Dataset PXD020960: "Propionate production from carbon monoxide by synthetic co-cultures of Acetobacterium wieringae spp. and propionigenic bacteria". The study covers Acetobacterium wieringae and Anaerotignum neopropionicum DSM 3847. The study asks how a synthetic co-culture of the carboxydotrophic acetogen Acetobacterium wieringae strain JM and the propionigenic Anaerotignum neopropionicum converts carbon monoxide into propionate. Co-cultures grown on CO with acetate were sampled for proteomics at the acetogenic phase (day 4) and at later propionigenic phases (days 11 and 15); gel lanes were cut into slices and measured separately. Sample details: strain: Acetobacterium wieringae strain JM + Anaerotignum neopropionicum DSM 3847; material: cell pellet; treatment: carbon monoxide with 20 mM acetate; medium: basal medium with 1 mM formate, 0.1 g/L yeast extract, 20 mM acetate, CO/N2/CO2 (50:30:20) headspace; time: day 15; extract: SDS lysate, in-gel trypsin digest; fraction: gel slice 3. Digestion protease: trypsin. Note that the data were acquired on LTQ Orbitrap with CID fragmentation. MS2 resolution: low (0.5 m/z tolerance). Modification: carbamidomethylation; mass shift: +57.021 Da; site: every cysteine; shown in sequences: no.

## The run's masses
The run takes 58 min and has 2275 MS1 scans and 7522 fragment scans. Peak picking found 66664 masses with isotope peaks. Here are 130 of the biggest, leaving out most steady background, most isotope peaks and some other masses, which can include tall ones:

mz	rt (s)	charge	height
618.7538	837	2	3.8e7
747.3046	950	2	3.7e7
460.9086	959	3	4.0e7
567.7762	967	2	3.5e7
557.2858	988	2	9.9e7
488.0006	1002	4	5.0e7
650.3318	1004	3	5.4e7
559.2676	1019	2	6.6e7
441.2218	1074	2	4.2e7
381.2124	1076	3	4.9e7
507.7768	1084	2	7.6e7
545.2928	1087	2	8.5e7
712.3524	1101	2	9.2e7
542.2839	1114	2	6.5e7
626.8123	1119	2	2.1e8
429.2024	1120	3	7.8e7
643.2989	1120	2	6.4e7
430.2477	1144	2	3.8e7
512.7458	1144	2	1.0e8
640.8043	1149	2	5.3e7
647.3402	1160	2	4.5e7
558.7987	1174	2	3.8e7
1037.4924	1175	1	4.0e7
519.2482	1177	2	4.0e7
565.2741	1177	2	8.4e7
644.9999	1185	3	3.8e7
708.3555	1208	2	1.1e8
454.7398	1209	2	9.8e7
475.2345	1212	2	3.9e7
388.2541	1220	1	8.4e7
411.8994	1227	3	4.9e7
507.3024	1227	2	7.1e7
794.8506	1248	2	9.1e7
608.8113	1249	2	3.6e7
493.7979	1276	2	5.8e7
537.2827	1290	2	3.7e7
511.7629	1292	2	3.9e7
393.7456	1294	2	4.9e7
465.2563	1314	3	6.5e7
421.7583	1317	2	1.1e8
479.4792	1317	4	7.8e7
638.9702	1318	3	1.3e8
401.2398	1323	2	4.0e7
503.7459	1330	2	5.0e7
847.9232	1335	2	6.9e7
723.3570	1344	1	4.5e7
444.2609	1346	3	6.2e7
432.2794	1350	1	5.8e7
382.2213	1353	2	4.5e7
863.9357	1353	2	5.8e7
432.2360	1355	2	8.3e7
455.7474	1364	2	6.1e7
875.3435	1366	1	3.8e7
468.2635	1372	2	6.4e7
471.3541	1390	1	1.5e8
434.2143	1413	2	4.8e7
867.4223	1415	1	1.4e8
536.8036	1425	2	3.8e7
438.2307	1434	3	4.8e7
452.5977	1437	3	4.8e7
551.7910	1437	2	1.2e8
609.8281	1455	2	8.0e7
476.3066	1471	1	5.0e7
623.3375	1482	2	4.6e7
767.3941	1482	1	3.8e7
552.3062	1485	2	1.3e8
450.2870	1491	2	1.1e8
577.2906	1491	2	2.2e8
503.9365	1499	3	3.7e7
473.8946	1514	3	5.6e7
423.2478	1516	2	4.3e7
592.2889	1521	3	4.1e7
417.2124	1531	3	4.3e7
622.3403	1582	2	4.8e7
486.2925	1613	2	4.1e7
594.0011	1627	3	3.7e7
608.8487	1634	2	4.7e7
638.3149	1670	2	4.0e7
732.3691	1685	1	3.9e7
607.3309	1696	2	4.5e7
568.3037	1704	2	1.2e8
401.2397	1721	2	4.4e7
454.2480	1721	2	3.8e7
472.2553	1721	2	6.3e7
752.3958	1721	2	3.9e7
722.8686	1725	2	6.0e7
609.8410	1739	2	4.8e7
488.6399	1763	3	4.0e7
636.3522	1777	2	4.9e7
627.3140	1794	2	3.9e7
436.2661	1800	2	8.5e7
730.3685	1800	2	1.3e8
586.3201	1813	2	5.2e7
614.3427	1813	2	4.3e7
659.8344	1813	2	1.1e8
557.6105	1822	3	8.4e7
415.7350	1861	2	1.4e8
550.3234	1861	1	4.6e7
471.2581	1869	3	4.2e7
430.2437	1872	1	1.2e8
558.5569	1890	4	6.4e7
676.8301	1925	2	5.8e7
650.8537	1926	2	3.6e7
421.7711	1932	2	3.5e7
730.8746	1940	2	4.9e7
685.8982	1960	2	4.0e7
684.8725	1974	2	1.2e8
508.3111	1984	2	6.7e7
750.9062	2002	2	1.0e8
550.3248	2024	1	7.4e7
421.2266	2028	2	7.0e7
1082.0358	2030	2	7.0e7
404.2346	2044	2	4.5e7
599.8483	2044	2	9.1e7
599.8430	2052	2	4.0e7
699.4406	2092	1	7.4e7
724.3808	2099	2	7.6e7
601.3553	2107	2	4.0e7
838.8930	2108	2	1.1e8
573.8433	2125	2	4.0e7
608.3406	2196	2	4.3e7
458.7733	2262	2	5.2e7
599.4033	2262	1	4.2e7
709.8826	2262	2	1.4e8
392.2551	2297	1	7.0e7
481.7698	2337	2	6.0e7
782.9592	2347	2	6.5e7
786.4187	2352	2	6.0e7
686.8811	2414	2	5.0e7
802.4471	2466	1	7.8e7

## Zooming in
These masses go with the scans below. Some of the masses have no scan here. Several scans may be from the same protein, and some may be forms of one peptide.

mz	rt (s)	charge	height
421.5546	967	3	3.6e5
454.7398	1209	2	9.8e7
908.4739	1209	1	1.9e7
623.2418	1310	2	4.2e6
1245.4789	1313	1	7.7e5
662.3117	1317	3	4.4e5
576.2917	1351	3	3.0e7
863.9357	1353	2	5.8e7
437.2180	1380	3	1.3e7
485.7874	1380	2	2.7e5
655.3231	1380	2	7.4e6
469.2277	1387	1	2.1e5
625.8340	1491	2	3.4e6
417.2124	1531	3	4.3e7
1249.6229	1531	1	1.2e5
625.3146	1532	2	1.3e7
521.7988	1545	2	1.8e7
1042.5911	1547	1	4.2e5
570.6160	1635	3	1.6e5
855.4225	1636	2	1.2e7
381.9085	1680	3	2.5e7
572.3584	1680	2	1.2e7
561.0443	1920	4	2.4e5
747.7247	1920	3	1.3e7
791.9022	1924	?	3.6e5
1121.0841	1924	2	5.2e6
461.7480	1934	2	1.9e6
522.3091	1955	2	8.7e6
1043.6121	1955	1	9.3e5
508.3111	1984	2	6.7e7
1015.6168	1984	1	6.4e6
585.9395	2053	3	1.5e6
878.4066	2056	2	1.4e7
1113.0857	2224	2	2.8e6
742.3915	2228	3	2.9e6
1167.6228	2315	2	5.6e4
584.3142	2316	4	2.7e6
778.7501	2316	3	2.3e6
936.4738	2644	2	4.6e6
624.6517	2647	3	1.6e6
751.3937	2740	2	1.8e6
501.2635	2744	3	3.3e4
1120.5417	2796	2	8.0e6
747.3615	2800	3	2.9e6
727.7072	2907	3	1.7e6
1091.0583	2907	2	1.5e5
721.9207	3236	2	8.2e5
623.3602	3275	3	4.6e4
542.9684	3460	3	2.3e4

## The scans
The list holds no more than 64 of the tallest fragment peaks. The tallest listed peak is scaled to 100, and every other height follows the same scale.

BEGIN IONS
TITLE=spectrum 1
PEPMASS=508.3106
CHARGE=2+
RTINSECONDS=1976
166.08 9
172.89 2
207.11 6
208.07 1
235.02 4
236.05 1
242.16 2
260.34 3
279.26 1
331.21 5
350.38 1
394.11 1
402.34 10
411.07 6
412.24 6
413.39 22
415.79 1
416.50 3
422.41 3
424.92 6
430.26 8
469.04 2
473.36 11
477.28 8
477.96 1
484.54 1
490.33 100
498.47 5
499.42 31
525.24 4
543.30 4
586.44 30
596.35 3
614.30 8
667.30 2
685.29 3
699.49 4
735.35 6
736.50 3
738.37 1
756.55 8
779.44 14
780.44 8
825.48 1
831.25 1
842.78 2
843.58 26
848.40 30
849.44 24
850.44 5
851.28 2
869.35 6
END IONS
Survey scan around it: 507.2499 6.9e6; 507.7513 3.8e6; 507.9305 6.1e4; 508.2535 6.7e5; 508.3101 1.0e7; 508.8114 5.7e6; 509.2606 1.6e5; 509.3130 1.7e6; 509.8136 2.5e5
Putative peptide: ATSGILAAALK (prob. 99%)
From: Electron transfer flavoprotein small subunit (acrB_2, A0A136WBL4, Anaerotignum neopropionicum)
Marked peaks: 260.34 (y2), 331.21 (y3), 402.34 (y4), 473.36 (y5), 586.44 (y6), 699.49 (y7), 756.55 (y8), 843.58 (y9), 422.41 (y9(2+)), 430.26 (b5), 543.30 (b6), 614.30 (b7), 685.29 (b8), 413.39 (y9-H2O(2+)), 412.24 (b5-H2O), 596.35 (b7-H2O), 499.42 (p-H2O(2+))

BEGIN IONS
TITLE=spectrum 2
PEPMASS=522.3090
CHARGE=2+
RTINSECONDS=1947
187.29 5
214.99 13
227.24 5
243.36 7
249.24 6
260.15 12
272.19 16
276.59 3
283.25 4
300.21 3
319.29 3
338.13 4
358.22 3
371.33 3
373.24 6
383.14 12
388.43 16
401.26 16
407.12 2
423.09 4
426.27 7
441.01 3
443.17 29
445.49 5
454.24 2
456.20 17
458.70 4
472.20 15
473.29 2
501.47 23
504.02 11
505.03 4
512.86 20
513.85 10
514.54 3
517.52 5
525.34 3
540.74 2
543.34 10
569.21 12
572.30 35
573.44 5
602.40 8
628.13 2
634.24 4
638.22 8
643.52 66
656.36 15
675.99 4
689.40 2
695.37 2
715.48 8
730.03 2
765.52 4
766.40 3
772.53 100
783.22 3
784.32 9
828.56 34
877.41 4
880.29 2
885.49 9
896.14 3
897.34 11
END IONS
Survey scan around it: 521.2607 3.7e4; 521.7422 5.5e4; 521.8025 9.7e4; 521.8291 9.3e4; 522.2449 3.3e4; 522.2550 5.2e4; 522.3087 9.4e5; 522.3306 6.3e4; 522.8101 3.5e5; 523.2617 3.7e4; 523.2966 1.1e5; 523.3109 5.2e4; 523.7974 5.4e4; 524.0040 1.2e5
Putative peptide: TGIEAALQLK (prob. 99%)
From: Electron transfer flavoprotein small subunit (acrB_2, A0A136WBL4, Anaerotignum neopropionicum)
Marked peaks: 260.15 (y2), 388.43 (y3), 501.47 (y4), 572.30 (y5), 643.52 (y6), 772.53 (y7), 885.49 (y8), 443.17 (y8(2+)), 272.19 (b3), 401.26 (b4), 472.20 (b5), 543.34 (b6), 656.36 (b7), 784.32 (b8), 897.34 (b9), 371.33 (y3-NH3), 383.14 (b4-H2O), 454.24 (b5-H2O), 525.34 (b6-H2O), 638.22 (b7-H2O), 373.24 (a4), 473.29 (b5+i), 573.44 (y5+i)

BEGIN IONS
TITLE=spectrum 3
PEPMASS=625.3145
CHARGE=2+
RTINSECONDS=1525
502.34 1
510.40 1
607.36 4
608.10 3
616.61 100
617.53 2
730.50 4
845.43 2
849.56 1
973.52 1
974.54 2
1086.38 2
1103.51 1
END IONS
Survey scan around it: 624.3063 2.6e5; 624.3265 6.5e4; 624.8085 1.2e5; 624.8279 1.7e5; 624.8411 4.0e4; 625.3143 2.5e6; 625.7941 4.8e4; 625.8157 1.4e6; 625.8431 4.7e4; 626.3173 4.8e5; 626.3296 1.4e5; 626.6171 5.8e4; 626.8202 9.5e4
Putative peptide: QFEDGYHIIK (prob. 99%)
From: Electron transfer flavoprotein small subunit (acrB_2, A0A136WBL4, Anaerotignum neopropionicum)
Marked peaks: 510.40 (y4), 730.50 (y6), 1086.38 (b9-NH3), 616.61 (p-H2O(2+))

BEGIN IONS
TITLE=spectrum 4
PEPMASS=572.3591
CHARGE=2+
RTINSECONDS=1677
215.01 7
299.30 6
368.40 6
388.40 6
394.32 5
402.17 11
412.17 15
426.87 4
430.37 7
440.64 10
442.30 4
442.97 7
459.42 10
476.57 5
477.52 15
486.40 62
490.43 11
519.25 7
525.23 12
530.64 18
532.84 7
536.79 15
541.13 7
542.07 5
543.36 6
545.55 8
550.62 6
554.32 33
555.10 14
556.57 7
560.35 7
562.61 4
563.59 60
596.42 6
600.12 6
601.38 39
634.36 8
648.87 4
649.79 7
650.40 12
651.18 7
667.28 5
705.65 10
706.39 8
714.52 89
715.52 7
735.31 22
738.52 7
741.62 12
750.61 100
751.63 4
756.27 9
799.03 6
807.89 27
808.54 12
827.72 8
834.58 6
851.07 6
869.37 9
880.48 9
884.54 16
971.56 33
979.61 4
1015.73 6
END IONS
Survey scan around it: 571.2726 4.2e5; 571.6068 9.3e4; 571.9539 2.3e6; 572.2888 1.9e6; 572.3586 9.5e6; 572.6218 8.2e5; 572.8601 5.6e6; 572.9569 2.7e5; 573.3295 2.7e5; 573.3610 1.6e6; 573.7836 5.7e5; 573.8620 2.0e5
Compared with scan 1, this peptide measures about 128.10 Da heavier. Shared peaks include scan 1's b5 and b6. Shifted by that mass: scan 1's y2 to 388.40 (y3 here), y3 to 459.42 (y4 here), y5 to 601.38 (y6 here), y6 to 714.52 (y7 here), y7 to 827.72 (y8 here).
Putative peptide: ATSGILAAALKK (prob. 99%)
From: Electron transfer flavoprotein small subunit (acrB_2, A0A136WBL4, Anaerotignum neopropionicum)
Marked peaks: 388.40 (y3), 459.42 (y4), 601.38 (y6), 714.52 (y7), 827.72 (y8), 884.54 (y9), 442.97 (y9(2+)), 971.56 (y10), 486.40 (y10(2+)), 536.79 (y11(2+)), 430.37 (b5), 543.36 (b6), 756.27 (b9), 869.37 (b10), 442.30 (y4-NH3), 477.52 (y10-H2O(2+)), 412.17 (b5-H2O), 525.23 (b6-H2O), 596.42 (b7-H2O), 667.28 (b8-H2O), 738.52 (b9-H2O), 979.61 (b11-H2O), 402.17 (a5), 563.59 (p-H2O(2+)), 715.52 (y7+i)

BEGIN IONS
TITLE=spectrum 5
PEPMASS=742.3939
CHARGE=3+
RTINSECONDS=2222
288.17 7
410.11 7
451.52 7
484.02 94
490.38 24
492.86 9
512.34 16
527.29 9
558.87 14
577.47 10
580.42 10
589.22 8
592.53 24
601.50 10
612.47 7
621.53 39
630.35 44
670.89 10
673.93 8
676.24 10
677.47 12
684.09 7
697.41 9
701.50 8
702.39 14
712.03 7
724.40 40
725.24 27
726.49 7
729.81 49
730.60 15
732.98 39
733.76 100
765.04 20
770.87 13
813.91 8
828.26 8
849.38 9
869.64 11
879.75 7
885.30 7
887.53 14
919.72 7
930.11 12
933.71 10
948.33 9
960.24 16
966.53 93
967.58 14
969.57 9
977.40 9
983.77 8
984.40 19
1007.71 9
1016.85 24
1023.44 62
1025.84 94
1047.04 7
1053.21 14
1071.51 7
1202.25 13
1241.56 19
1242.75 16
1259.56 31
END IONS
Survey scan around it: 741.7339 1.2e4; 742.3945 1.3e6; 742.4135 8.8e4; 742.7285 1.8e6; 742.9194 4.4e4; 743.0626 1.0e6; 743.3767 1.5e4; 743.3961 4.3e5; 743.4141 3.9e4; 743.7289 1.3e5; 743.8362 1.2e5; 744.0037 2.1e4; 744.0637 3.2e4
Putative peptide: EQLGGTVTVVSMGPPQADVALR (prob. 90%)
From: Electron transfer flavoprotein small subunit (acrB_2, A0A136WBL4, Anaerotignum neopropionicum)
Marked peaks: 288.17 (y2), 869.64 (y8), 966.53 (y9), 484.02 (y9(2+)), 1023.44 (y10), 512.34 (y10(2+)), 1241.56 (y12), 621.53 (y12(2+)), 670.89 (y13(2+)), 770.87 (y15(2+)), 885.30 (b9), 1071.51 (b11), 1259.56 (b13), 630.35 (b13(2+)), 969.57 (b20(2+)), 1025.84 (b21(2+)), 612.47 (y12-H2O(2+)), 410.11 (b4-H2O), 527.29 (b11-H2O(2+)), 984.40 (b10 or y20(2+)), 967.58 (y9+i), 1242.75 (y12+i)

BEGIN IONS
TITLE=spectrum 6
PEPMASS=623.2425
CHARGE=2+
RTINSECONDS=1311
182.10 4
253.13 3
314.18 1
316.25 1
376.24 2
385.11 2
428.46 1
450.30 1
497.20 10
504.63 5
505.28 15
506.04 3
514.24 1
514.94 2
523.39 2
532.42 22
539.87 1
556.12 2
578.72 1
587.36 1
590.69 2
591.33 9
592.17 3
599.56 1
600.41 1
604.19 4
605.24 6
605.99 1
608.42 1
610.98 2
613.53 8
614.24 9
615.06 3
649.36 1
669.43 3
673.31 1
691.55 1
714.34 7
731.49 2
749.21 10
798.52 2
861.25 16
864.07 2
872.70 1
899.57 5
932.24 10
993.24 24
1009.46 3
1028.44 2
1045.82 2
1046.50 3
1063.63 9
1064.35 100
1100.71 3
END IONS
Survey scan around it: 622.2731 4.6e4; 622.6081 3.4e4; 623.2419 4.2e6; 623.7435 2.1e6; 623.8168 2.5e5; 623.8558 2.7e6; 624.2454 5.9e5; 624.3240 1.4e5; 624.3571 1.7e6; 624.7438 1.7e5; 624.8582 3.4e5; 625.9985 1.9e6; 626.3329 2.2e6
Putative peptide: EALAM(ox)GCDEAY (prob. 99%)
From: Electron transfer flavoprotein small subunit (acrB_2, A0A136WBL4, Anaerotignum neopropionicum)
Marked peaks: 182.10 (y1), 253.13 (y2), 497.20 (y4), 714.34 (y6), 861.25 (y7), 932.24 (y8), 532.42 (b5), 749.21 (b7), 993.24 (b9), 1064.35 (b10), 1046.50 (b10-H2O), 614.24 (p-H2O(2+))

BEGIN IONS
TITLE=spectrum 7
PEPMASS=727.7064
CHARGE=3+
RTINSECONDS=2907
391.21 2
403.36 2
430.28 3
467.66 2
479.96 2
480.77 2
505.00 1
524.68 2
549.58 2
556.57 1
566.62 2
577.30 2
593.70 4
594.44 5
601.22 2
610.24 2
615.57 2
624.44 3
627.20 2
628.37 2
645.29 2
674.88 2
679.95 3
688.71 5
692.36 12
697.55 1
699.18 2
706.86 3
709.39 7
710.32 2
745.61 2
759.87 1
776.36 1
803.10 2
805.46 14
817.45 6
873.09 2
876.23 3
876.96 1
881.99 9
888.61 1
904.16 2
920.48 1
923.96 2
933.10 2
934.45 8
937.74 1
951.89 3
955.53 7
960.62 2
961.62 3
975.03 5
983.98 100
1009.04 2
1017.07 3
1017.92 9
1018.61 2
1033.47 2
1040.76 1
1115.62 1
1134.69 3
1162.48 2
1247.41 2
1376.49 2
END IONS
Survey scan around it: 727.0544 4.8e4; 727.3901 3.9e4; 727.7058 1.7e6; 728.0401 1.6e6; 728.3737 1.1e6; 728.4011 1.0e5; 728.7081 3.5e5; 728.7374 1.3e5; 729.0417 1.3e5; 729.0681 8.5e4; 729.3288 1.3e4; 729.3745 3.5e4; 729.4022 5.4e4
Putative peptide: TLGFEDLKDDLELDM(ox)IGLK (prob. 99%)
From: Electron transfer flavoprotein small subunit (acrB_2, A0A136WBL4, Anaerotignum neopropionicum)
Marked peaks: 430.28 (y4), 577.30 (y5), 692.36 (y6), 805.46 (y7), 934.45 (y8), 817.45 (y14(2+)), 881.99 (y15(2+)), 955.53 (y16(2+)), 983.98 (y17(2+)), 624.44 (b11(2+)), 961.62 (b17(2+)), 1017.92 (b18(2+)), 975.03 (y17-H2O(2+)), 645.29 (b6-H2O), 679.95 (b12-H2O(2+)), 391.21 (a4)

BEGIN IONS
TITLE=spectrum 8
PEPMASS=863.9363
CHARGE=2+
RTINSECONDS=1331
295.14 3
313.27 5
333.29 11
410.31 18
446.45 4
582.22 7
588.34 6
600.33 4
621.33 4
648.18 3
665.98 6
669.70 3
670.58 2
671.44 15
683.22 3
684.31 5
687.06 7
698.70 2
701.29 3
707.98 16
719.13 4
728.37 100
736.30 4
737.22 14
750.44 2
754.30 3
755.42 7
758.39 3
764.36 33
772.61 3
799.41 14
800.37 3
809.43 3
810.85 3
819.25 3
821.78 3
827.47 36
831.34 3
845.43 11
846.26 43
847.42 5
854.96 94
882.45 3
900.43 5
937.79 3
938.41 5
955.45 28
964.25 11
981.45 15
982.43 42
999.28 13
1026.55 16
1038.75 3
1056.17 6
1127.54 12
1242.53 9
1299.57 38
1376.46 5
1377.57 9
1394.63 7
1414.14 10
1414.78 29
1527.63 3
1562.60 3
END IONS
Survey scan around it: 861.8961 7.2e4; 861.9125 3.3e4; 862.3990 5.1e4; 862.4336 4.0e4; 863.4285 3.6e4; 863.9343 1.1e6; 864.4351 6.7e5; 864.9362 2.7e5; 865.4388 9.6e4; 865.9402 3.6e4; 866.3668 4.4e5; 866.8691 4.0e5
Putative peptide: QAIDGDTAQVGPQIGEK (prob. 99%)
From: Electron transfer flavoprotein small subunit (acrB_2, A0A136WBL4, Anaerotignum neopropionicum)
Marked peaks: 333.29 (y3), 446.45 (y4), 671.44 (y6), 728.37 (y7), 827.47 (y8), 955.45 (y9), 1026.55 (y10), 1127.54 (y11), 1242.53 (y12), 1299.57 (y13), 1414.78 (y14), 707.98 (y14(2+)), 1527.63 (y15), 764.36 (y15(2+)), 313.27 (b3), 600.33 (b6), 701.29 (b7), 900.43 (b9), 999.28 (b10), 1394.63 (b14), 809.43 (y8-H2O), 938.41 (y9-NH3), 295.14 (b3-H2O), 410.31 (b4-H2O), 582.22 (b6-H2O), 683.22 (b7-H2O), 684.31 (b7-NH3), 754.30 (b8-H2O), 882.45 (b9-H2O), 981.45 (b10-H2O), 982.43 (b10-NH3), 1377.57 (b14-NH3), 1562.60 (b16-H2O), 854.96 (p-H2O(2+))

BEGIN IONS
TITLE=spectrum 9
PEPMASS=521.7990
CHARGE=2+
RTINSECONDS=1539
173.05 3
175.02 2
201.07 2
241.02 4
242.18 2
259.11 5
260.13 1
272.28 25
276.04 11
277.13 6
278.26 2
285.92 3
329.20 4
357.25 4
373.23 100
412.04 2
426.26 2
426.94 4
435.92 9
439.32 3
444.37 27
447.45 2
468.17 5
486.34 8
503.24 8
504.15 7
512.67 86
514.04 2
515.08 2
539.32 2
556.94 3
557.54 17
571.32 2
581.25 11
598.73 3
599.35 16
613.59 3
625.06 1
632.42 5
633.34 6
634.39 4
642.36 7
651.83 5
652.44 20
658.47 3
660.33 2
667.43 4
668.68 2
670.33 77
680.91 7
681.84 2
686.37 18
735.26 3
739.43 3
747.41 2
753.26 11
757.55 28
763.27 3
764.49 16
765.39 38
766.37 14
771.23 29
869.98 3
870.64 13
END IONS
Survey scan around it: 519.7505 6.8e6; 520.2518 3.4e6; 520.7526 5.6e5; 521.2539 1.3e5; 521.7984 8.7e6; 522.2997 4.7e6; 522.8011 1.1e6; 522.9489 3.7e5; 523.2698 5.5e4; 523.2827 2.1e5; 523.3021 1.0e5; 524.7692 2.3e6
Putative peptide: TAIAELATPR (prob. 99%)
From: Electron transfer flavoprotein small subunit (acrB_2, A0A136WBL4, Anaerotignum neopropionicum)
Marked peaks: 175.02 (y1), 272.28 (y2), 373.23 (y3), 444.37 (y4), 557.54 (y5), 686.37 (y6), 757.55 (y7), 870.64 (y8), 435.92 (y8(2+)), 173.05 (b2), 357.25 (b4), 486.34 (b5), 599.35 (b6), 670.33 (b7), 426.26 (y4-H2O), 539.32 (y5-H2O), 739.43 (y7-H2O), 581.25 (b6-H2O), 652.44 (b7-H2O), 329.20 (a4), 512.67 (p-H2O(2+))

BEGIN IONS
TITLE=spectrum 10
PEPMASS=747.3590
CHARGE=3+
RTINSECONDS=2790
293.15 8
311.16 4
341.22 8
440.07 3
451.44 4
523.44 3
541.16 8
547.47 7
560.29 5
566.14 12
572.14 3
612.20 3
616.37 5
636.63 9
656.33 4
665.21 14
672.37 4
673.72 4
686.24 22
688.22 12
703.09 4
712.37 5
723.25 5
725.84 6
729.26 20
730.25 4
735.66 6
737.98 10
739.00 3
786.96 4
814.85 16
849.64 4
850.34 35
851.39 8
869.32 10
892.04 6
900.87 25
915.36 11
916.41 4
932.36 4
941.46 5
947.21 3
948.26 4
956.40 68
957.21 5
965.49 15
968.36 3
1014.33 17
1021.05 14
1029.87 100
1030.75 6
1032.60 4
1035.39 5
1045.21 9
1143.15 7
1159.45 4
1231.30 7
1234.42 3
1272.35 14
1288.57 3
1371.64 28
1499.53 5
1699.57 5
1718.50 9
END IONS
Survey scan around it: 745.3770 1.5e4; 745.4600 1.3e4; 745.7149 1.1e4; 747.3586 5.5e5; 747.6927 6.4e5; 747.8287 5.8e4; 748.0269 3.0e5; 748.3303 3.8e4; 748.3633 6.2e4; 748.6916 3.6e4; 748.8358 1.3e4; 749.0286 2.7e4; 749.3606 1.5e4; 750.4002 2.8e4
Putative peptide: LQVPQVSYVEEVQEATEEY (prob. 99%)
From: Electron transfer flavoprotein small subunit (acrB_2, A0A136WBL4, Anaerotignum neopropionicum)
Marked peaks: 311.16 (y2), 440.07 (y3), 541.16 (y4), 612.20 (y5), 869.32 (y7), 968.36 (y8), 341.22 (b3), 566.14 (b5), 665.21 (b6), 915.36 (b8), 1014.33 (b9), 572.14 (b10(2+)), 1272.35 (b11), 636.63 (b11(2+)), 1371.64 (b12), 686.24 (b12(2+)), 1499.53 (b13), 814.85 (b14(2+)), 1699.57 (b15), 850.34 (b15(2+)), 900.87 (b16(2+)), 965.49 (b17(2+)), 1029.87 (b18(2+)), 293.15 (y2-H2O), 723.25 (y6-H2O), 892.04 (b16-H2O(2+)), 956.40 (b17-H2O(2+)), 1021.05 (b18-H2O(2+)), 916.41 (b8+i)

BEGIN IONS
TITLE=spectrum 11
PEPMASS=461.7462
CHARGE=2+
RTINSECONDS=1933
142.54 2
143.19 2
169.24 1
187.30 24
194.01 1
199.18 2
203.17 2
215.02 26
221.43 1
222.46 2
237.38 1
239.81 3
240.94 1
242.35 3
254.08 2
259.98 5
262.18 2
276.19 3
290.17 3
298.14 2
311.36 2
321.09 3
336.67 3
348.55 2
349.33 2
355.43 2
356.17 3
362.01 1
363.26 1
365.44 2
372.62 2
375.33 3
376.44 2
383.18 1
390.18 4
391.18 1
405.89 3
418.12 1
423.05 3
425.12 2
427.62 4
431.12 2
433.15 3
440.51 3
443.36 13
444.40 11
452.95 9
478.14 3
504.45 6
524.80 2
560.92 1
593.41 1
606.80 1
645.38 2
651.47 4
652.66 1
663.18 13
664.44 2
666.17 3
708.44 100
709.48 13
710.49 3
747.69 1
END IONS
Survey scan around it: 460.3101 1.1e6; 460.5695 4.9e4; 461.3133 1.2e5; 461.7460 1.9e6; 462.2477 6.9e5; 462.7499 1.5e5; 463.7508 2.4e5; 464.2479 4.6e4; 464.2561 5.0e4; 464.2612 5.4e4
Putative peptide: TLGFEDLK (prob. 75%)
From: Electron transfer flavoprotein small subunit (acrB_2, A0A136WBL4, Anaerotignum neopropionicum), if the peptide is right
Marked peaks: 375.33 (y3), 504.45 (y4), 651.47 (y5), 708.44 (y6), 215.02 (b2), 663.18 (b6), 187.30 (a2), 452.95 (p-H2O(2+)), 652.66 (y5+i), 709.48 (y6+i)

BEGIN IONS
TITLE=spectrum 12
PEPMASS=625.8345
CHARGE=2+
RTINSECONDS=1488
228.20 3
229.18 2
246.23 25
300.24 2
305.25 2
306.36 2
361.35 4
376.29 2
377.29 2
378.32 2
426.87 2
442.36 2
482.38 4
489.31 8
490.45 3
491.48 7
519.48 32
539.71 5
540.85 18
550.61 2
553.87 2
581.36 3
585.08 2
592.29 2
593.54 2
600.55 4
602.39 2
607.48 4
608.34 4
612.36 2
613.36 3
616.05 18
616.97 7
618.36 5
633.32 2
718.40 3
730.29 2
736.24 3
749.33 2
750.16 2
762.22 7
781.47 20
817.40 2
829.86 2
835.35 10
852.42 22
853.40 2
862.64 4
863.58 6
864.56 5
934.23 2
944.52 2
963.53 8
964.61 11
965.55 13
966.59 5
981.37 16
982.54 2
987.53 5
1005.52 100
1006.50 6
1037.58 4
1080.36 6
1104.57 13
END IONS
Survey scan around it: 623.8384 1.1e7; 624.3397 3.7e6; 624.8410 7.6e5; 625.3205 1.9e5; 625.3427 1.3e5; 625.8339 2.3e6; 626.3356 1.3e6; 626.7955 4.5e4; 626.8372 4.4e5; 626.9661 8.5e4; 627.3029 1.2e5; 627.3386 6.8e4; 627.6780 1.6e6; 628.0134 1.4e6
Putative peptide: GIVEAYEKDVK (prob. 99%)
From: Electron transfer flavoprotein small subunit (acrB_2, A0A136WBL4, Anaerotignum neopropionicum)
Marked peaks: 246.23 (y2), 361.35 (y3), 489.31 (y4), 618.36 (y5), 781.47 (y6), 852.42 (y7), 981.37 (y8), 540.85 (y9(2+)), 633.32 (b6), 1005.52 (b9), 1104.57 (b10), 228.20 (y2-H2O), 835.35 (y7-NH3), 963.53 (y8-H2O), 987.53 (b9-H2O), 490.45 (y4+i), 853.40 (y7+i), 982.54 (y8+i), 1006.50 (b9+i)

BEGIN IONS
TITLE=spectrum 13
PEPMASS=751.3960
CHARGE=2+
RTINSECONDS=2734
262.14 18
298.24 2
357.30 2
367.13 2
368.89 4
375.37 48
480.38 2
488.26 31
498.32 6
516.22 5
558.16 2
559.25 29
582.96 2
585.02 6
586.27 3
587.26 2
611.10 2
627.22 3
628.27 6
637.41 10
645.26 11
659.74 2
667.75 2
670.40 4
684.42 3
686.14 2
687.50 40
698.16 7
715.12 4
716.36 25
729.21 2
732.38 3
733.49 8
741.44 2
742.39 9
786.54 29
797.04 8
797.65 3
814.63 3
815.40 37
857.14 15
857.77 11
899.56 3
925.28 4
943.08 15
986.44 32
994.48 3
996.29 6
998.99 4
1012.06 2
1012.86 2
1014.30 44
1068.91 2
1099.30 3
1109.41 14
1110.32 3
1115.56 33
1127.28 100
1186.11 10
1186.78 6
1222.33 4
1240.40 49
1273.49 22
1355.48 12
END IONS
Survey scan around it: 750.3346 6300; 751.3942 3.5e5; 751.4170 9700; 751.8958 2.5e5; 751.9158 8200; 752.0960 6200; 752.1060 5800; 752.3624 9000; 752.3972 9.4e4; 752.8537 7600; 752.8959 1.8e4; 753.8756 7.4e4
Putative peptide: DLSAEEAVQAIIDK (prob. 99%)
From: Electron transfer flavoprotein small subunit (acrB_2, A0A136WBL4, Anaerotignum neopropionicum)
Marked peaks: 262.14 (y2), 375.37 (y3), 488.26 (y4), 559.25 (y5), 687.50 (y6), 786.54 (y7), 986.44 (y9), 1115.56 (y10), 558.16 (y10(2+)), 1186.78 (y11), 1273.49 (y12), 637.41 (y12(2+)), 516.22 (b5), 645.26 (b6), 716.36 (b7), 815.40 (b8), 1014.30 (b10), 1127.28 (b11), 1240.40 (b12), 1355.48 (b13), 357.30 (y3-H2O), 670.40 (y6-NH3), 298.24 (b3-H2O), 498.32 (b5-H2O), 627.22 (b6-H2O), 698.16 (b7-H2O), 925.28 (b9-H2O), 996.29 (b10-H2O), 1109.41 (b11-H2O), 742.39 (p-H2O(2+)), 1110.32 (b11-H2O+i)

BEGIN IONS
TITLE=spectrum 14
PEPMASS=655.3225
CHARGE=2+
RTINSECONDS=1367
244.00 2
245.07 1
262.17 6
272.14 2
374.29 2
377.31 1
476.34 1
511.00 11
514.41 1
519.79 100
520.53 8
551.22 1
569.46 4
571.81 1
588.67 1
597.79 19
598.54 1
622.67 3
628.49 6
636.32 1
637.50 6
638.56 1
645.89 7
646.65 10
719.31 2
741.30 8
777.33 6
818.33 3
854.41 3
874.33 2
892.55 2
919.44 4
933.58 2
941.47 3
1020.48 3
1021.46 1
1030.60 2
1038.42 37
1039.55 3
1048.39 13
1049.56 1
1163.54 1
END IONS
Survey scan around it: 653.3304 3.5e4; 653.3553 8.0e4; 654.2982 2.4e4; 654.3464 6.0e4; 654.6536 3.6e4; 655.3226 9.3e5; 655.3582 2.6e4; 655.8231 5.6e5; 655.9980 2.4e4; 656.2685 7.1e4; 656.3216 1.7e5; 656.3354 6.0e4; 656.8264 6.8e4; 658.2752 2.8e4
Putative peptide: DGVPSIINHDDK (prob. 99%)
From: Electron transfer flavoprotein small subunit (acrB_2, A0A136WBL4, Anaerotignum neopropionicum)
Marked peaks: 262.17 (y2), 628.49 (y5), 741.30 (y6), 854.41 (y7), 941.47 (y8), 1038.42 (y9), 519.79 (y9(2+)), 597.79 (y11(2+)), 1048.39 (b10), 1163.54 (b11), 511.00 (y9-H2O(2+)), 646.65 (p-H2O(2+)), 1039.55 (y9+i), 1049.56 (b10+i)

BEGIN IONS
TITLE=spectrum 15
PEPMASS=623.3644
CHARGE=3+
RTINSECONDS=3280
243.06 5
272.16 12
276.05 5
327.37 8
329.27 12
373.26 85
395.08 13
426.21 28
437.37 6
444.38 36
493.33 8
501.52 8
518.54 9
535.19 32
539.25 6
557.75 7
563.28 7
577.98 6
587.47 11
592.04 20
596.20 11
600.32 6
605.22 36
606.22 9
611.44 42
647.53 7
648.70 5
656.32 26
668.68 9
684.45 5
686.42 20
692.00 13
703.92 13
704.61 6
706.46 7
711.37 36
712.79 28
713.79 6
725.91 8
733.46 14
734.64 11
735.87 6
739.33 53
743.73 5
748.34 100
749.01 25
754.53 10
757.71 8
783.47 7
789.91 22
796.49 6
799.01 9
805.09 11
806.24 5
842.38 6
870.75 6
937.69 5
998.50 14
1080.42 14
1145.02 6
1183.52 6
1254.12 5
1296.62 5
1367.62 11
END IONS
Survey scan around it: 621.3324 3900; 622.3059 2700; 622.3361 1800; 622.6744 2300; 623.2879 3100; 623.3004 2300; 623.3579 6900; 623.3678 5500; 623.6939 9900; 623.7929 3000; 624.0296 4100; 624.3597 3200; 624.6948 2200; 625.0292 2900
Relative to scan 9, the neutral mass is about 825.49 Da heavier. Recurring here: scan 9's y2, y3, y4 and y6. Moved by the same mass: scan 9's b2 to 998.50 (b9 here).
Putative peptide: IKTPCLLTAIAELATPR (prob. 99%)
From: Electron transfer flavoprotein small subunit (acrB_2, A0A136WBL4, Anaerotignum neopropionicum)
Marked peaks: 272.16 (y2), 373.26 (y3), 444.38 (y4), 686.42 (y6), 600.32 (b5), 998.50 (b9), 592.04 (b11(2+)), 656.32 (b12(2+)), 712.79 (b13(2+)), 748.34 (b14(2+)), 799.01 (b15(2+)), 426.21 (y4-H2O), 754.53 (y14-H2O(2+)), 805.09 (y15-H2O(2+)), 647.53 (b12-H2O(2+)), 703.92 (b13-H2O(2+)), 789.91 (b15-H2O(2+))

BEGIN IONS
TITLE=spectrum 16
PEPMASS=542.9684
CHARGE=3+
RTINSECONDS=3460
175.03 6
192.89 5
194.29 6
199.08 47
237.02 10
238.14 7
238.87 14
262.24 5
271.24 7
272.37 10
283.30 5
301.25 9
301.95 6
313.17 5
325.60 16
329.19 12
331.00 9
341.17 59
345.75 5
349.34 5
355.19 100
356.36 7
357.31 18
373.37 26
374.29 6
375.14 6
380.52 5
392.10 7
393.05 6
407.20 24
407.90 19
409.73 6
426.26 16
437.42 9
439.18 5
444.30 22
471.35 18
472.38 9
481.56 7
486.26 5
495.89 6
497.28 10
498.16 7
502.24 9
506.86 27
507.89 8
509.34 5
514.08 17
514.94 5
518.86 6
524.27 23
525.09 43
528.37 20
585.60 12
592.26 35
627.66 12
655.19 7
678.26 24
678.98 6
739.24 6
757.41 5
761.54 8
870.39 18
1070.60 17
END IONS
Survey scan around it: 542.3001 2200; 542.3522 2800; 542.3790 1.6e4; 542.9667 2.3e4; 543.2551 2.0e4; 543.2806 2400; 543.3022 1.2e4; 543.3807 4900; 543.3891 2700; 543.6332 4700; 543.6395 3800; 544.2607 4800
Compared with scan 15, the neutral mass is about 241.19 Da lighter. Recurring here: scan 15's y2, y3 and y4. Shifted by that mass, divided by the ion's charge: that scan's b13(2+) to 592.26 (b11(2+) here), b15(2+) to 678.26 (b13(2+) here).
Putative peptide: TPCLLTAIAELATPR (prob. 99%)
From: Electron transfer flavoprotein small subunit (acrB_2, A0A136WBL4, Anaerotignum neopropionicum)
Marked peaks: 175.03 (y1), 272.37 (y2), 373.37 (y3), 444.30 (y4), 199.08 (b2), 1070.60 (b10), 592.26 (b11(2+)), 678.26 (b13(2+)), 355.19 (y3-H2O), 426.26 (y4-H2O), 341.17 (b3-H2O), 471.35 (y9(2+) or b9(2+)), 870.39 (b8 or y8), 356.36 (y3-H2O+i), 374.29 (y3+i)

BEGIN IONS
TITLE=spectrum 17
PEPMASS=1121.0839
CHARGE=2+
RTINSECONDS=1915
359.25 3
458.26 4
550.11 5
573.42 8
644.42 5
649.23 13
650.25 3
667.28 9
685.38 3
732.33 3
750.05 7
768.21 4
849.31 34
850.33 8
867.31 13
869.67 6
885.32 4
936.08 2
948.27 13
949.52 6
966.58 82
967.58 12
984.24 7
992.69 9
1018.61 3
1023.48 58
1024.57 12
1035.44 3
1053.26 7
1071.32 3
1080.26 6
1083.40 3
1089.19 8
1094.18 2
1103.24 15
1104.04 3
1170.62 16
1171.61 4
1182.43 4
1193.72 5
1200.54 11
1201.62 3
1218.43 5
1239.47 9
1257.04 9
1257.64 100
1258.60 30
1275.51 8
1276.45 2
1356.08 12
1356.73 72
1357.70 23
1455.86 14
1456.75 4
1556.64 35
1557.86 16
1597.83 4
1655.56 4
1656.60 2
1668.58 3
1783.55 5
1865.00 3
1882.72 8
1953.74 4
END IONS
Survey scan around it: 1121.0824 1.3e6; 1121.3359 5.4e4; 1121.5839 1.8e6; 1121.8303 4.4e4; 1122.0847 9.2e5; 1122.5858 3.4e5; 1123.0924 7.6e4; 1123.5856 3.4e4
Against scan 5, the neutral mass is about 15.99 Da heavier. Recurring here: that scan's b9, y8, y9 and y10. Moved by the same mass: that scan's b13 to 1275.51, y12 to 1257.64.
Putative peptide: EQLGGTVTVVSM(ox)GPPQADVALR (prob. 99%)
From: Electron transfer flavoprotein small subunit (acrB_2, A0A136WBL4, Anaerotignum neopropionicum)
Marked peaks: 359.25 (y3), 458.26 (y4), 573.42 (y5), 644.42 (y6), 869.67 (y8), 966.58 (y9), 1023.48 (y10), 1170.62 (y11), 1257.64 (y12), 1356.73 (y13), 1455.86 (y14), 1556.64 (y15), 936.08 (y19(2+)), 992.69 (y20(2+)), 685.38 (b7), 885.32 (b9), 1218.43 (b12), 1275.51 (b13), 1597.83 (b16), 667.28 (b7-H2O), 768.21 (b8-H2O), 867.31 (b9-H2O), 1200.54 (b12-H2O), 1865.00 (b19-H2O), 1024.57 (y10+i), 1171.61 (y11+i), 1258.60 (y12+i), 1276.45 (b13+i), 1357.70 (y13+i), 1456.75 (y14+i)

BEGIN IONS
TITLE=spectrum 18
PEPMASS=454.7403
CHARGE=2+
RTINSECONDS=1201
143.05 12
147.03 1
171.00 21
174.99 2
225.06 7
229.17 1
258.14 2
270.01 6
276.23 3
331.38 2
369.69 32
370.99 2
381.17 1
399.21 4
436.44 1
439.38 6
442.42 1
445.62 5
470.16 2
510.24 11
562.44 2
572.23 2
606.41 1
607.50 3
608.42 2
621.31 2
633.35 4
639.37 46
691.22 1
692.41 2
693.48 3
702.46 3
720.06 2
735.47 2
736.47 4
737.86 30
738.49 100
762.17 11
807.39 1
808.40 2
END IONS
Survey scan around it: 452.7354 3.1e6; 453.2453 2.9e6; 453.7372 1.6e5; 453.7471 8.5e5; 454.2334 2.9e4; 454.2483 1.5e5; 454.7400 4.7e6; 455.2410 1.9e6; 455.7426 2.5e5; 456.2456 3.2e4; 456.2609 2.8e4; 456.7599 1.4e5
Against scan 12, the neutral mass is about 342.19 Da lighter. Shared peaks include scan 12's b6. Moved by the same mass: scan 12's b10 to 762.17 (b7 here), y5 to 276.23 (y2 here), y6 to 439.38 (y3 here), y7 to 510.24 (y4 here), y8 to 639.37 (y5 here).
Putative peptide: GIVEAYEK (prob. 99%)
From: Electron transfer flavoprotein small subunit (acrB_2, A0A136WBL4, Anaerotignum neopropionicum)
Marked peaks: 276.23 (y2), 439.38 (y3), 510.24 (y4), 639.37 (y5), 738.49 (y6), 369.69 (y6(2+)), 171.00 (b2), 270.01 (b3), 399.21 (b4), 470.16 (b5), 633.35 (b6), 762.17 (b7), 143.05 (a2)

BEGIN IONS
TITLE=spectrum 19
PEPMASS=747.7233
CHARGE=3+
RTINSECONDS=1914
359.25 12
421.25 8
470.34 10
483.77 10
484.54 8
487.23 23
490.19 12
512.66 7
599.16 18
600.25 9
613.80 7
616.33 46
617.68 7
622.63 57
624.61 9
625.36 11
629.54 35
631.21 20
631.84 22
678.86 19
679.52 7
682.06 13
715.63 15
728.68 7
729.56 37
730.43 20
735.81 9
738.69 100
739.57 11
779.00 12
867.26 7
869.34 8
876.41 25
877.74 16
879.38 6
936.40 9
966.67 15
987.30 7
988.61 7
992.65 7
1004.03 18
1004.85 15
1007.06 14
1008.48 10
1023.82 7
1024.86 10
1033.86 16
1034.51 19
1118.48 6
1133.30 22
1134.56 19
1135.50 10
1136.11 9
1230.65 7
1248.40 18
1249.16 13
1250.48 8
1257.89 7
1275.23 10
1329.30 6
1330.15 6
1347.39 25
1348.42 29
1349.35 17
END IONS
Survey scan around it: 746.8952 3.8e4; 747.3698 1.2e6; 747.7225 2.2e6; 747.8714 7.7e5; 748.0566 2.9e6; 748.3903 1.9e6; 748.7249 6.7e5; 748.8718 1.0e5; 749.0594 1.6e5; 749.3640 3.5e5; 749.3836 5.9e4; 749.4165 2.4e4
The same neutral mass as scan 17, in a different charge state and at about the same time. Recurring here: that scan's y3, y8, y9, y19(2+) and y20(2+).
Putative peptide: EQLGGTVTVVSM(ox)GPPQADVALR (prob. 90%)
From: Electron transfer flavoprotein small subunit (acrB_2, A0A136WBL4, Anaerotignum neopropionicum)
Marked peaks: 359.25 (y3), 869.34 (y8), 966.67 (y9), 629.54 (y12(2+)), 678.86 (y13(2+)), 728.68 (y14(2+)), 779.00 (y15(2+)), 879.38 (y17(2+)), 936.40 (y19(2+)), 992.65 (y20(2+)), 735.81 (b15(2+)), 1034.51 (b21(2+))

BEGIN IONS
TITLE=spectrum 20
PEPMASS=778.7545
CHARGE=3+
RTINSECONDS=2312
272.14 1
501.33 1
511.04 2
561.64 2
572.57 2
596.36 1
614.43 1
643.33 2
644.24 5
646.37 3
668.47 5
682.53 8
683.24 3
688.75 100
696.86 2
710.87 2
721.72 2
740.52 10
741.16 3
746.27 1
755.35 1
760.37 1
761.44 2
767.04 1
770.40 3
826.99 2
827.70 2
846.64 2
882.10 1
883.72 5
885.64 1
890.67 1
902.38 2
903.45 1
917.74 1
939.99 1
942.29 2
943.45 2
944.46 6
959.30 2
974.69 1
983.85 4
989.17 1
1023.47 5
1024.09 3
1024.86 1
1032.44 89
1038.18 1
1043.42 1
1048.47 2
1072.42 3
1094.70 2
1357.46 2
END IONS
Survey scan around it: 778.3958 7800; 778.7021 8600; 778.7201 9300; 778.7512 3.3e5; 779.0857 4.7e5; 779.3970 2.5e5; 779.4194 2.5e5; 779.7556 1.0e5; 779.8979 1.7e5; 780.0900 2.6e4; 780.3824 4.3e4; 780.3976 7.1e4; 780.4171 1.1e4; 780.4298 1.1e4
Putative peptide: DGVPSIINHDDKTGIEAALQLK (prob. 99%)
From: Electron transfer flavoprotein small subunit (acrB_2, A0A136WBL4, Anaerotignum neopropionicum)
Marked peaks: 572.57 (y5), 643.33 (y6), 770.40 (y14(2+)), 826.99 (y15(2+)), 883.72 (y16(2+)), 983.85 (y18(2+)), 1032.44 (y19(2+)), 688.75 (y19(3+)), 721.72 (y20(3+)), 740.52 (y21(3+)), 682.53 (b7), 1048.47 (b10), 646.37 (b12(2+)), 696.86 (b13(2+))

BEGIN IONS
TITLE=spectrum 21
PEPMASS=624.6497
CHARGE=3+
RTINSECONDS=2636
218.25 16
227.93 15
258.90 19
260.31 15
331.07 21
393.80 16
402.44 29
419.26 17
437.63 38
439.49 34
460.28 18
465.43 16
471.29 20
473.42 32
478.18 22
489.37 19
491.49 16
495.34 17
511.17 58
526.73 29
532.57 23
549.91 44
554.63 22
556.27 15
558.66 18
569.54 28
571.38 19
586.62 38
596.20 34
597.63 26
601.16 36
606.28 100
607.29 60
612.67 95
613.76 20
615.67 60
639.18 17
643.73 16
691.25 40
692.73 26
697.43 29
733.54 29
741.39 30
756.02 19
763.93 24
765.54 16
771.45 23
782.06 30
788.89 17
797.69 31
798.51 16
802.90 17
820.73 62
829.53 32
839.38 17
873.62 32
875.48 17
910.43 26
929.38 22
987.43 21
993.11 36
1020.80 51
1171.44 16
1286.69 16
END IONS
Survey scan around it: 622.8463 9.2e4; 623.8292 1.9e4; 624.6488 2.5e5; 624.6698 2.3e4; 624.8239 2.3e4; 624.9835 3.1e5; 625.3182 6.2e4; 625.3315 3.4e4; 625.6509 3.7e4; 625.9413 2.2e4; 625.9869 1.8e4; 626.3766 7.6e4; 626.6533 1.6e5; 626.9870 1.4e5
Relative to scan 1, the neutral mass is about 856.32 Da heavier. Shared peaks include scan 1's y2, y4, y5 and y6. Moved by the same mass: scan 1's b5 to 1286.69 (b13 here).
Putative peptide: EFGGSDTYATSGILAAALK (prob. 99%)
From: Electron transfer flavoprotein small subunit (acrB_2, A0A136WBL4, Anaerotignum neopropionicum)
Marked peaks: 260.31 (y2), 402.44 (y4), 473.42 (y5), 586.62 (y6), 741.39 (y15(2+)), 478.18 (b5), 1286.69 (b13), 771.45 (b16(2+)), 569.54 (y6-NH3), 460.28 (b5-H2O), 839.38 (b8-H2O), 549.91 (b11-H2O(2+))

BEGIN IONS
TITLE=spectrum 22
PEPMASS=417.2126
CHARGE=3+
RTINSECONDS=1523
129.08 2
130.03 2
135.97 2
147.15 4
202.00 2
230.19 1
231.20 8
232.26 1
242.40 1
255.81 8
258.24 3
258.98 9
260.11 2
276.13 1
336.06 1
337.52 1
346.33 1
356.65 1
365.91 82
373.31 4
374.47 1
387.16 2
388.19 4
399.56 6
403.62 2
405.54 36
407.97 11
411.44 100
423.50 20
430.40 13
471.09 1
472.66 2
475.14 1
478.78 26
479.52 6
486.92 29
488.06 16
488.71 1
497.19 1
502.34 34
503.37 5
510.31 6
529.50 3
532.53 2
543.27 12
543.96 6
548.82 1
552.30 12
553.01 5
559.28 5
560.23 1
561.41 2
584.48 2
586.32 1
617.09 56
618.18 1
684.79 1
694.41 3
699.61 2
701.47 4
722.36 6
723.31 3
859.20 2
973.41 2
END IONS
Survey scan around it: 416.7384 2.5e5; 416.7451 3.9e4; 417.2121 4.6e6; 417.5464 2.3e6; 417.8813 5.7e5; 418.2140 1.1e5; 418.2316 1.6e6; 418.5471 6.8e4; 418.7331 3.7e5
Putative peptide: QFEDGYHIIK (prob. 99%)
From: Electron transfer flavoprotein small subunit (acrB_2, A0A136WBL4, Anaerotignum neopropionicum)
Marked peaks: 147.15 (y1), 373.31 (y3), 510.31 (y4), 255.81 (y4(2+)), 365.91 (y6(2+)), 423.50 (y7(2+)), 561.41 (y9(2+)), 478.78 (y8-H2O(2+)), 258.24 (b2-H2O), 258.98 (b2-NH3), 388.19 (b3-NH3), 502.34 (b4-H2O), 559.28 (b5-H2O), 722.36 (b6-H2O), 430.40 (b7-H2O(2+)), 486.92 (b8-H2O(2+)), 543.27 (b9-H2O(2+)), 552.30 (b9(2+) or y9-H2O(2+)), 411.44 (p-H2O(3+)), 135.97 (Y immonium), 374.47 (y3+i), 503.37 (b4-H2O+i), 560.23 (b5-H2O+i), 723.31 (b6-H2O+i)

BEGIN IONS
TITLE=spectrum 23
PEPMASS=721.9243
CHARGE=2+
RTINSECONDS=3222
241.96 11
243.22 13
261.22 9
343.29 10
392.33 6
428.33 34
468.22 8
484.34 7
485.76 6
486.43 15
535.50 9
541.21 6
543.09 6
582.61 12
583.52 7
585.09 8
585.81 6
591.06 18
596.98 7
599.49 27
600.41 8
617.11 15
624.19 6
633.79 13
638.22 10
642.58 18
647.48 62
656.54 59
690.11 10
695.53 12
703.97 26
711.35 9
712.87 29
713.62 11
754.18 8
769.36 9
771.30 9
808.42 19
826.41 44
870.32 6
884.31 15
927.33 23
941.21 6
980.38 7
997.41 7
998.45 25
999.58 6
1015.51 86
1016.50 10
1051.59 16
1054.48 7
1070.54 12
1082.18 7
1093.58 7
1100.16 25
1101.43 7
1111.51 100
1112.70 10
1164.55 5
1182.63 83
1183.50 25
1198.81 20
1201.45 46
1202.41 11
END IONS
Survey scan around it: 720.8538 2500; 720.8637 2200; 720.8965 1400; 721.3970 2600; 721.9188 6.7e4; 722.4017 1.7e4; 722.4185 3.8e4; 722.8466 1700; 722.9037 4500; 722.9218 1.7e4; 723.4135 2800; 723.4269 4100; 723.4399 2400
Putative peptide: IKTPCLLTAIAEL (prob. 99%)
From: Electron transfer flavoprotein small subunit (acrB_2, A0A136WBL4, Anaerotignum neopropionicum)
Marked peaks: 261.22 (y2), 617.11 (y6), 1201.45 (y11), 241.96 (b2), 343.29 (b3), 826.41 (b7), 927.33 (b8), 998.45 (b9), 1111.51 (b10), 1182.63 (b11), 808.42 (b7-H2O), 980.38 (b9-H2O), 1093.58 (b10-H2O), 1164.55 (b11-H2O), 656.54 (b12(2+) or y12-H2O(2+)), 712.87 (p-H2O(2+)), 999.58 (b9+i), 1112.70 (b10+i), 1183.50 (b11+i), 1202.41 (y11+i)

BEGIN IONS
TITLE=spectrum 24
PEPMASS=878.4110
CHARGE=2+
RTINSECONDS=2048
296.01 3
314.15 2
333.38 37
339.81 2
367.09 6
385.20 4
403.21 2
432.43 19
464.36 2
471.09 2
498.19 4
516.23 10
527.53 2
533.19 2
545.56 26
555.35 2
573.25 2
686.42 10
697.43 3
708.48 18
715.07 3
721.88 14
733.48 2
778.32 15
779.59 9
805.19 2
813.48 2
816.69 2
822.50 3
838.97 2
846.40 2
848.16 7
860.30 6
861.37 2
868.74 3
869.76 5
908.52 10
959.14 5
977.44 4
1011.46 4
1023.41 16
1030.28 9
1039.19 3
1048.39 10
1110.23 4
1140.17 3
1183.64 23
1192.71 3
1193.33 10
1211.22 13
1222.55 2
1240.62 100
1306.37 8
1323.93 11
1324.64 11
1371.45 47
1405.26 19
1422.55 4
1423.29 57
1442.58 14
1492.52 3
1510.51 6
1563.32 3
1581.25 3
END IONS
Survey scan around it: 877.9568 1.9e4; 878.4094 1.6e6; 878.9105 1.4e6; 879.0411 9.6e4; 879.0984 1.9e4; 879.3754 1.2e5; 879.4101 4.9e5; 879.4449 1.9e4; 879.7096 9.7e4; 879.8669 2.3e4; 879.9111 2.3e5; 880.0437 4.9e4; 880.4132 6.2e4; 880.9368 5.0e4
Putative peptide: EALAMGCDEAYLVSAR (prob. 99%)
From: Electron transfer flavoprotein small subunit (acrB_2, A0A136WBL4, Anaerotignum neopropionicum)
Marked peaks: 333.38 (y3), 432.43 (y4), 545.56 (y5), 708.48 (y6), 779.59 (y7), 908.52 (y8), 1023.41 (y9), 1183.64 (y10), 1240.62 (y11), 1371.45 (y12), 686.42 (y12(2+)), 1442.58 (y13), 721.88 (y13(2+)), 778.32 (y14(2+)), 314.15 (b3), 385.20 (b4), 516.23 (b5), 573.25 (b6), 733.48 (b7), 977.44 (b9), 1048.39 (b10), 1324.64 (b12), 1510.51 (b14), 1222.55 (y11-H2O), 296.01 (b3-H2O), 367.09 (b4-H2O), 498.19 (b5-H2O), 555.35 (b6-H2O), 1030.28 (b10-H2O), 1193.33 (b11-H2O)

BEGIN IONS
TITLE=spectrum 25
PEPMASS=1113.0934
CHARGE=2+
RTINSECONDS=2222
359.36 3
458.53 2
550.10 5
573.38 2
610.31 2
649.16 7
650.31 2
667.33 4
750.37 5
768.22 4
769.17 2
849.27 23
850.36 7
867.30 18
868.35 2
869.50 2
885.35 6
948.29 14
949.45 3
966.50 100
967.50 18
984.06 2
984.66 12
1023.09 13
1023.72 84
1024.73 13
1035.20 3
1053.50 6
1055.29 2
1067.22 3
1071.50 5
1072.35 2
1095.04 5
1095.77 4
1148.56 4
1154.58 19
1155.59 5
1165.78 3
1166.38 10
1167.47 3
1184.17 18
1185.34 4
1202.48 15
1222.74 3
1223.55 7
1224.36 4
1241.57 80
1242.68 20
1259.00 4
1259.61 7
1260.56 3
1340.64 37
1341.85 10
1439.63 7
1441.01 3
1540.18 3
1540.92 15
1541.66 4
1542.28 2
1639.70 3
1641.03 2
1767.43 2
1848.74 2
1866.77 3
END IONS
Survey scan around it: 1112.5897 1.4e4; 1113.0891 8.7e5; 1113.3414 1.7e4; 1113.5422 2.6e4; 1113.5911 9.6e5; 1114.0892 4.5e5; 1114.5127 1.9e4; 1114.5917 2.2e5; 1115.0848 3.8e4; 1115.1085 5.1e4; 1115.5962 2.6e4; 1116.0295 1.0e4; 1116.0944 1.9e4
The same neutral mass as scan 5, at another charge and at about the same time. Recurring here: scan 5's b9, b11, b13, y9, y10 and y12.
Putative peptide: EQLGGTVTVVSMGPPQADVALR (prob. 90%)
From: Electron transfer flavoprotein small subunit (acrB_2, A0A136WBL4, Anaerotignum neopropionicum)
Marked peaks: 359.36 (y3), 573.38 (y5), 966.50 (y9), 1023.72 (y10), 1154.58 (y11), 1241.57 (y12), 1340.64 (y13), 1439.63 (y14), 1540.92 (y15), 1639.70 (y16), 885.35 (b9), 1071.50 (b11), 1202.48 (b12), 1259.61 (b13), 1866.77 (b19), 948.29 (y9-H2O), 1223.55 (y12-H2O), 667.33 (b7-H2O), 768.22 (b8-H2O), 867.30 (b9-H2O), 1053.50 (b11-H2O), 1848.74 (b19-H2O), 984.66 (b10 or y20(2+)), 1024.73 (y10+i), 1072.35 (b11+i), 1155.59 (y11+i), 1224.36 (y12-H2O+i), 1242.68 (y12+i), 1260.56 (b13+i)

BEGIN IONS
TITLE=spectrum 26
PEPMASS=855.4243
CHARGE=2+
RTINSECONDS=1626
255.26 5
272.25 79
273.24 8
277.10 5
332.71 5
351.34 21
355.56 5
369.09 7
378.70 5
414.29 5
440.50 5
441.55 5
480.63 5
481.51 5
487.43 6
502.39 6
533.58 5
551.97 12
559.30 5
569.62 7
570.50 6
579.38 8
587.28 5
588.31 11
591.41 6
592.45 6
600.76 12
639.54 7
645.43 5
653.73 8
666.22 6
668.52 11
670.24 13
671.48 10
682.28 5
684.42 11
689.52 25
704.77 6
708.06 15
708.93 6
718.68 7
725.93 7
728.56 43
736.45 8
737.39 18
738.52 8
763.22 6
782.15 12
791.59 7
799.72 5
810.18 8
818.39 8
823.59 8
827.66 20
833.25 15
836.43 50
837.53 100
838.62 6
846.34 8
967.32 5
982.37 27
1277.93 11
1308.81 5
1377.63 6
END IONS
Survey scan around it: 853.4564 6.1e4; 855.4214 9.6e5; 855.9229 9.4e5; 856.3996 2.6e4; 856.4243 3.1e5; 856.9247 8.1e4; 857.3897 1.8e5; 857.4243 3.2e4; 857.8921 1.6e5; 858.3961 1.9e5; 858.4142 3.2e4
Against scan 8, the neutral mass is about 17.02 Da lighter. The peaks in common include scan 8's y6, y7, y8 and y14(2+). Shifted by that mass: scan 8's b7 to 684.42, b14 to 1377.63.
Putative peptide: (pyro)-QAIDGDTAQVGPQIGEK (prob. 90%)
From: Electron transfer flavoprotein small subunit (acrB_2, A0A136WBL4, Anaerotignum neopropionicum)
Marked peaks: 671.48 (y6), 728.56 (y7), 827.66 (y8), 414.29 (y8(2+)), 708.06 (y14(2+)), 684.42 (b7), 1377.63 (b14), 737.39 (b8-H2O), 846.34 (p-H2O(2+))

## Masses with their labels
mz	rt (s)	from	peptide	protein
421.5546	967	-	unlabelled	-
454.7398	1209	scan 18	GIVEAYEK	Electron transfer flavoprotein small subunit (A0A136WBL4)
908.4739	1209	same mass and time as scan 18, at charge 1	GIVEAYEK	Electron transfer flavoprotein small subunit (A0A136WBL4)
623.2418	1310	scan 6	EALAM(ox)GCDEAY	Electron transfer flavoprotein small subunit (A0A136WBL4)
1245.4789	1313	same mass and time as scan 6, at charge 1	EALAM(ox)GCDEAY	Electron transfer flavoprotein small subunit (A0A136WBL4)
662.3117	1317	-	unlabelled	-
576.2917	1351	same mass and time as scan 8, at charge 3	QAIDGDTAQVGPQIGEK	Electron transfer flavoprotein small subunit (A0A136WBL4)
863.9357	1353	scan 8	QAIDGDTAQVGPQIGEK	Electron transfer flavoprotein small subunit (A0A136WBL4)
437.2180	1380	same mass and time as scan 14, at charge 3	DGVPSIINHDDK	Electron transfer flavoprotein small subunit (A0A136WBL4)
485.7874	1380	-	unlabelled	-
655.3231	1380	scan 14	DGVPSIINHDDK	Electron transfer flavoprotein small subunit (A0A136WBL4)
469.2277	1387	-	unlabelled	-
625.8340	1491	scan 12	GIVEAYEKDVK	Electron transfer flavoprotein small subunit (A0A136WBL4)
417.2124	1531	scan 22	QFEDGYHIIK	Electron transfer flavoprotein small subunit (A0A136WBL4)
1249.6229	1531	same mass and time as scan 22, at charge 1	QFEDGYHIIK	Electron transfer flavoprotein small subunit (A0A136WBL4)
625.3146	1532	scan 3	QFEDGYHIIK	Electron transfer flavoprotein small subunit (A0A136WBL4)
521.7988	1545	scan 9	TAIAELATPR	Electron transfer flavoprotein small subunit (A0A136WBL4)
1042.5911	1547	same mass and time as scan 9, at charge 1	TAIAELATPR	Electron transfer flavoprotein small subunit (A0A136WBL4)
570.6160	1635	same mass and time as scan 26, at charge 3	(pyro)-QAIDGDTAQVGPQIGEK	Electron transfer flavoprotein small subunit (A0A136WBL4)
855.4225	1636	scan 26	(pyro)-QAIDGDTAQVGPQIGEK	Electron transfer flavoprotein small subunit (A0A136WBL4)
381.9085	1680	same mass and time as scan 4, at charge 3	ATSGILAAALKK	Electron transfer flavoprotein small subunit (A0A136WBL4)
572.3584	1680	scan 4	ATSGILAAALKK	Electron transfer flavoprotein small subunit (A0A136WBL4)
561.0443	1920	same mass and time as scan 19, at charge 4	EQLGGTVTVVSM(ox)GPPQADVALR	Electron transfer flavoprotein small subunit (A0A136WBL4)
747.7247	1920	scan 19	EQLGGTVTVVSM(ox)GPPQADVALR	Electron transfer flavoprotein small subunit (A0A136WBL4)
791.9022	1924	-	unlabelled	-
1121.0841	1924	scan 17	EQLGGTVTVVSM(ox)GPPQADVALR	Electron transfer flavoprotein small subunit (A0A136WBL4)
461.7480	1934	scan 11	TLGFEDLK (uncertain)	Electron transfer flavoprotein small subunit (A0A136WBL4), if the peptide is right
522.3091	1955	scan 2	TGIEAALQLK	Electron transfer flavoprotein small subunit (A0A136WBL4)
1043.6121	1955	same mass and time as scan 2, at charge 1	TGIEAALQLK	Electron transfer flavoprotein small subunit (A0A136WBL4)
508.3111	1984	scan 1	ATSGILAAALK	Electron transfer flavoprotein small subunit (A0A136WBL4)
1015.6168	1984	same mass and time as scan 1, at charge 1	ATSGILAAALK	Electron transfer flavoprotein small subunit (A0A136WBL4)
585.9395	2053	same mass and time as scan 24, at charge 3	EALAMGCDEAYLVSAR	Electron transfer flavoprotein small subunit (A0A136WBL4)
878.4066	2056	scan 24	EALAMGCDEAYLVSAR	Electron transfer flavoprotein small subunit (A0A136WBL4)
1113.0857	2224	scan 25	EQLGGTVTVVSMGPPQADVALR	Electron transfer flavoprotein small subunit (A0A136WBL4)
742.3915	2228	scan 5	EQLGGTVTVVSMGPPQADVALR	Electron transfer flavoprotein small subunit (A0A136WBL4)
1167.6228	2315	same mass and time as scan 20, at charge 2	DGVPSIINHDDKTGIEAALQLK	Electron transfer flavoprotein small subunit (A0A136WBL4)
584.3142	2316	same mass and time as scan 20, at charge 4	DGVPSIINHDDKTGIEAALQLK	Electron transfer flavoprotein small subunit (A0A136WBL4)
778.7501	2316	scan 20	DGVPSIINHDDKTGIEAALQLK	Electron transfer flavoprotein small subunit (A0A136WBL4)
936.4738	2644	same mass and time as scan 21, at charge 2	EFGGSDTYATSGILAAALK	Electron transfer flavoprotein small subunit (A0A136WBL4)
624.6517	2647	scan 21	EFGGSDTYATSGILAAALK	Electron transfer flavoprotein small subunit (A0A136WBL4)
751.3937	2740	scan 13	DLSAEEAVQAIIDK	Electron transfer flavoprotein small subunit (A0A136WBL4)
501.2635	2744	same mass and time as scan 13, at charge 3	DLSAEEAVQAIIDK	Electron transfer flavoprotein small subunit (A0A136WBL4)
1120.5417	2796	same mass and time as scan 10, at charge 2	LQVPQVSYVEEVQEATEEY	Electron transfer flavoprotein small subunit (A0A136WBL4)
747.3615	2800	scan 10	LQVPQVSYVEEVQEATEEY	Electron transfer flavoprotein small subunit (A0A136WBL4)
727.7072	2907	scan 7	TLGFEDLKDDLELDM(ox)IGLK	Electron transfer flavoprotein small subunit (A0A136WBL4)
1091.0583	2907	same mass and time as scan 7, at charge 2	TLGFEDLKDDLELDM(ox)IGLK	Electron transfer flavoprotein small subunit (A0A136WBL4)
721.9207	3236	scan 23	IKTPCLLTAIAEL	Electron transfer flavoprotein small subunit (A0A136WBL4)
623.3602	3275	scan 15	IKTPCLLTAIAELATPR	Electron transfer flavoprotein small subunit (A0A136WBL4)
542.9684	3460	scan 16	TPCLLTAIAELATPR	Electron transfer flavoprotein small subunit (A0A136WBL4)

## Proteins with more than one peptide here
- Scans 1, 2, 3, 4, 5, 6, 7, 8, 9, 10, 12, 13, 14, 15, 16, 17, 18, 19, 20, 21, 22, 23, 24, 25 and 26: 20 peptides of Electron transfer flavoprotein small subunit (acrB_2, A0A136WBL4, Anaerotignum neopropionicum). These scans cover residues 28-107, 118-153, 159-185, 191-220 and 243-256 of its 263 residues. Scan 11 may belong here too.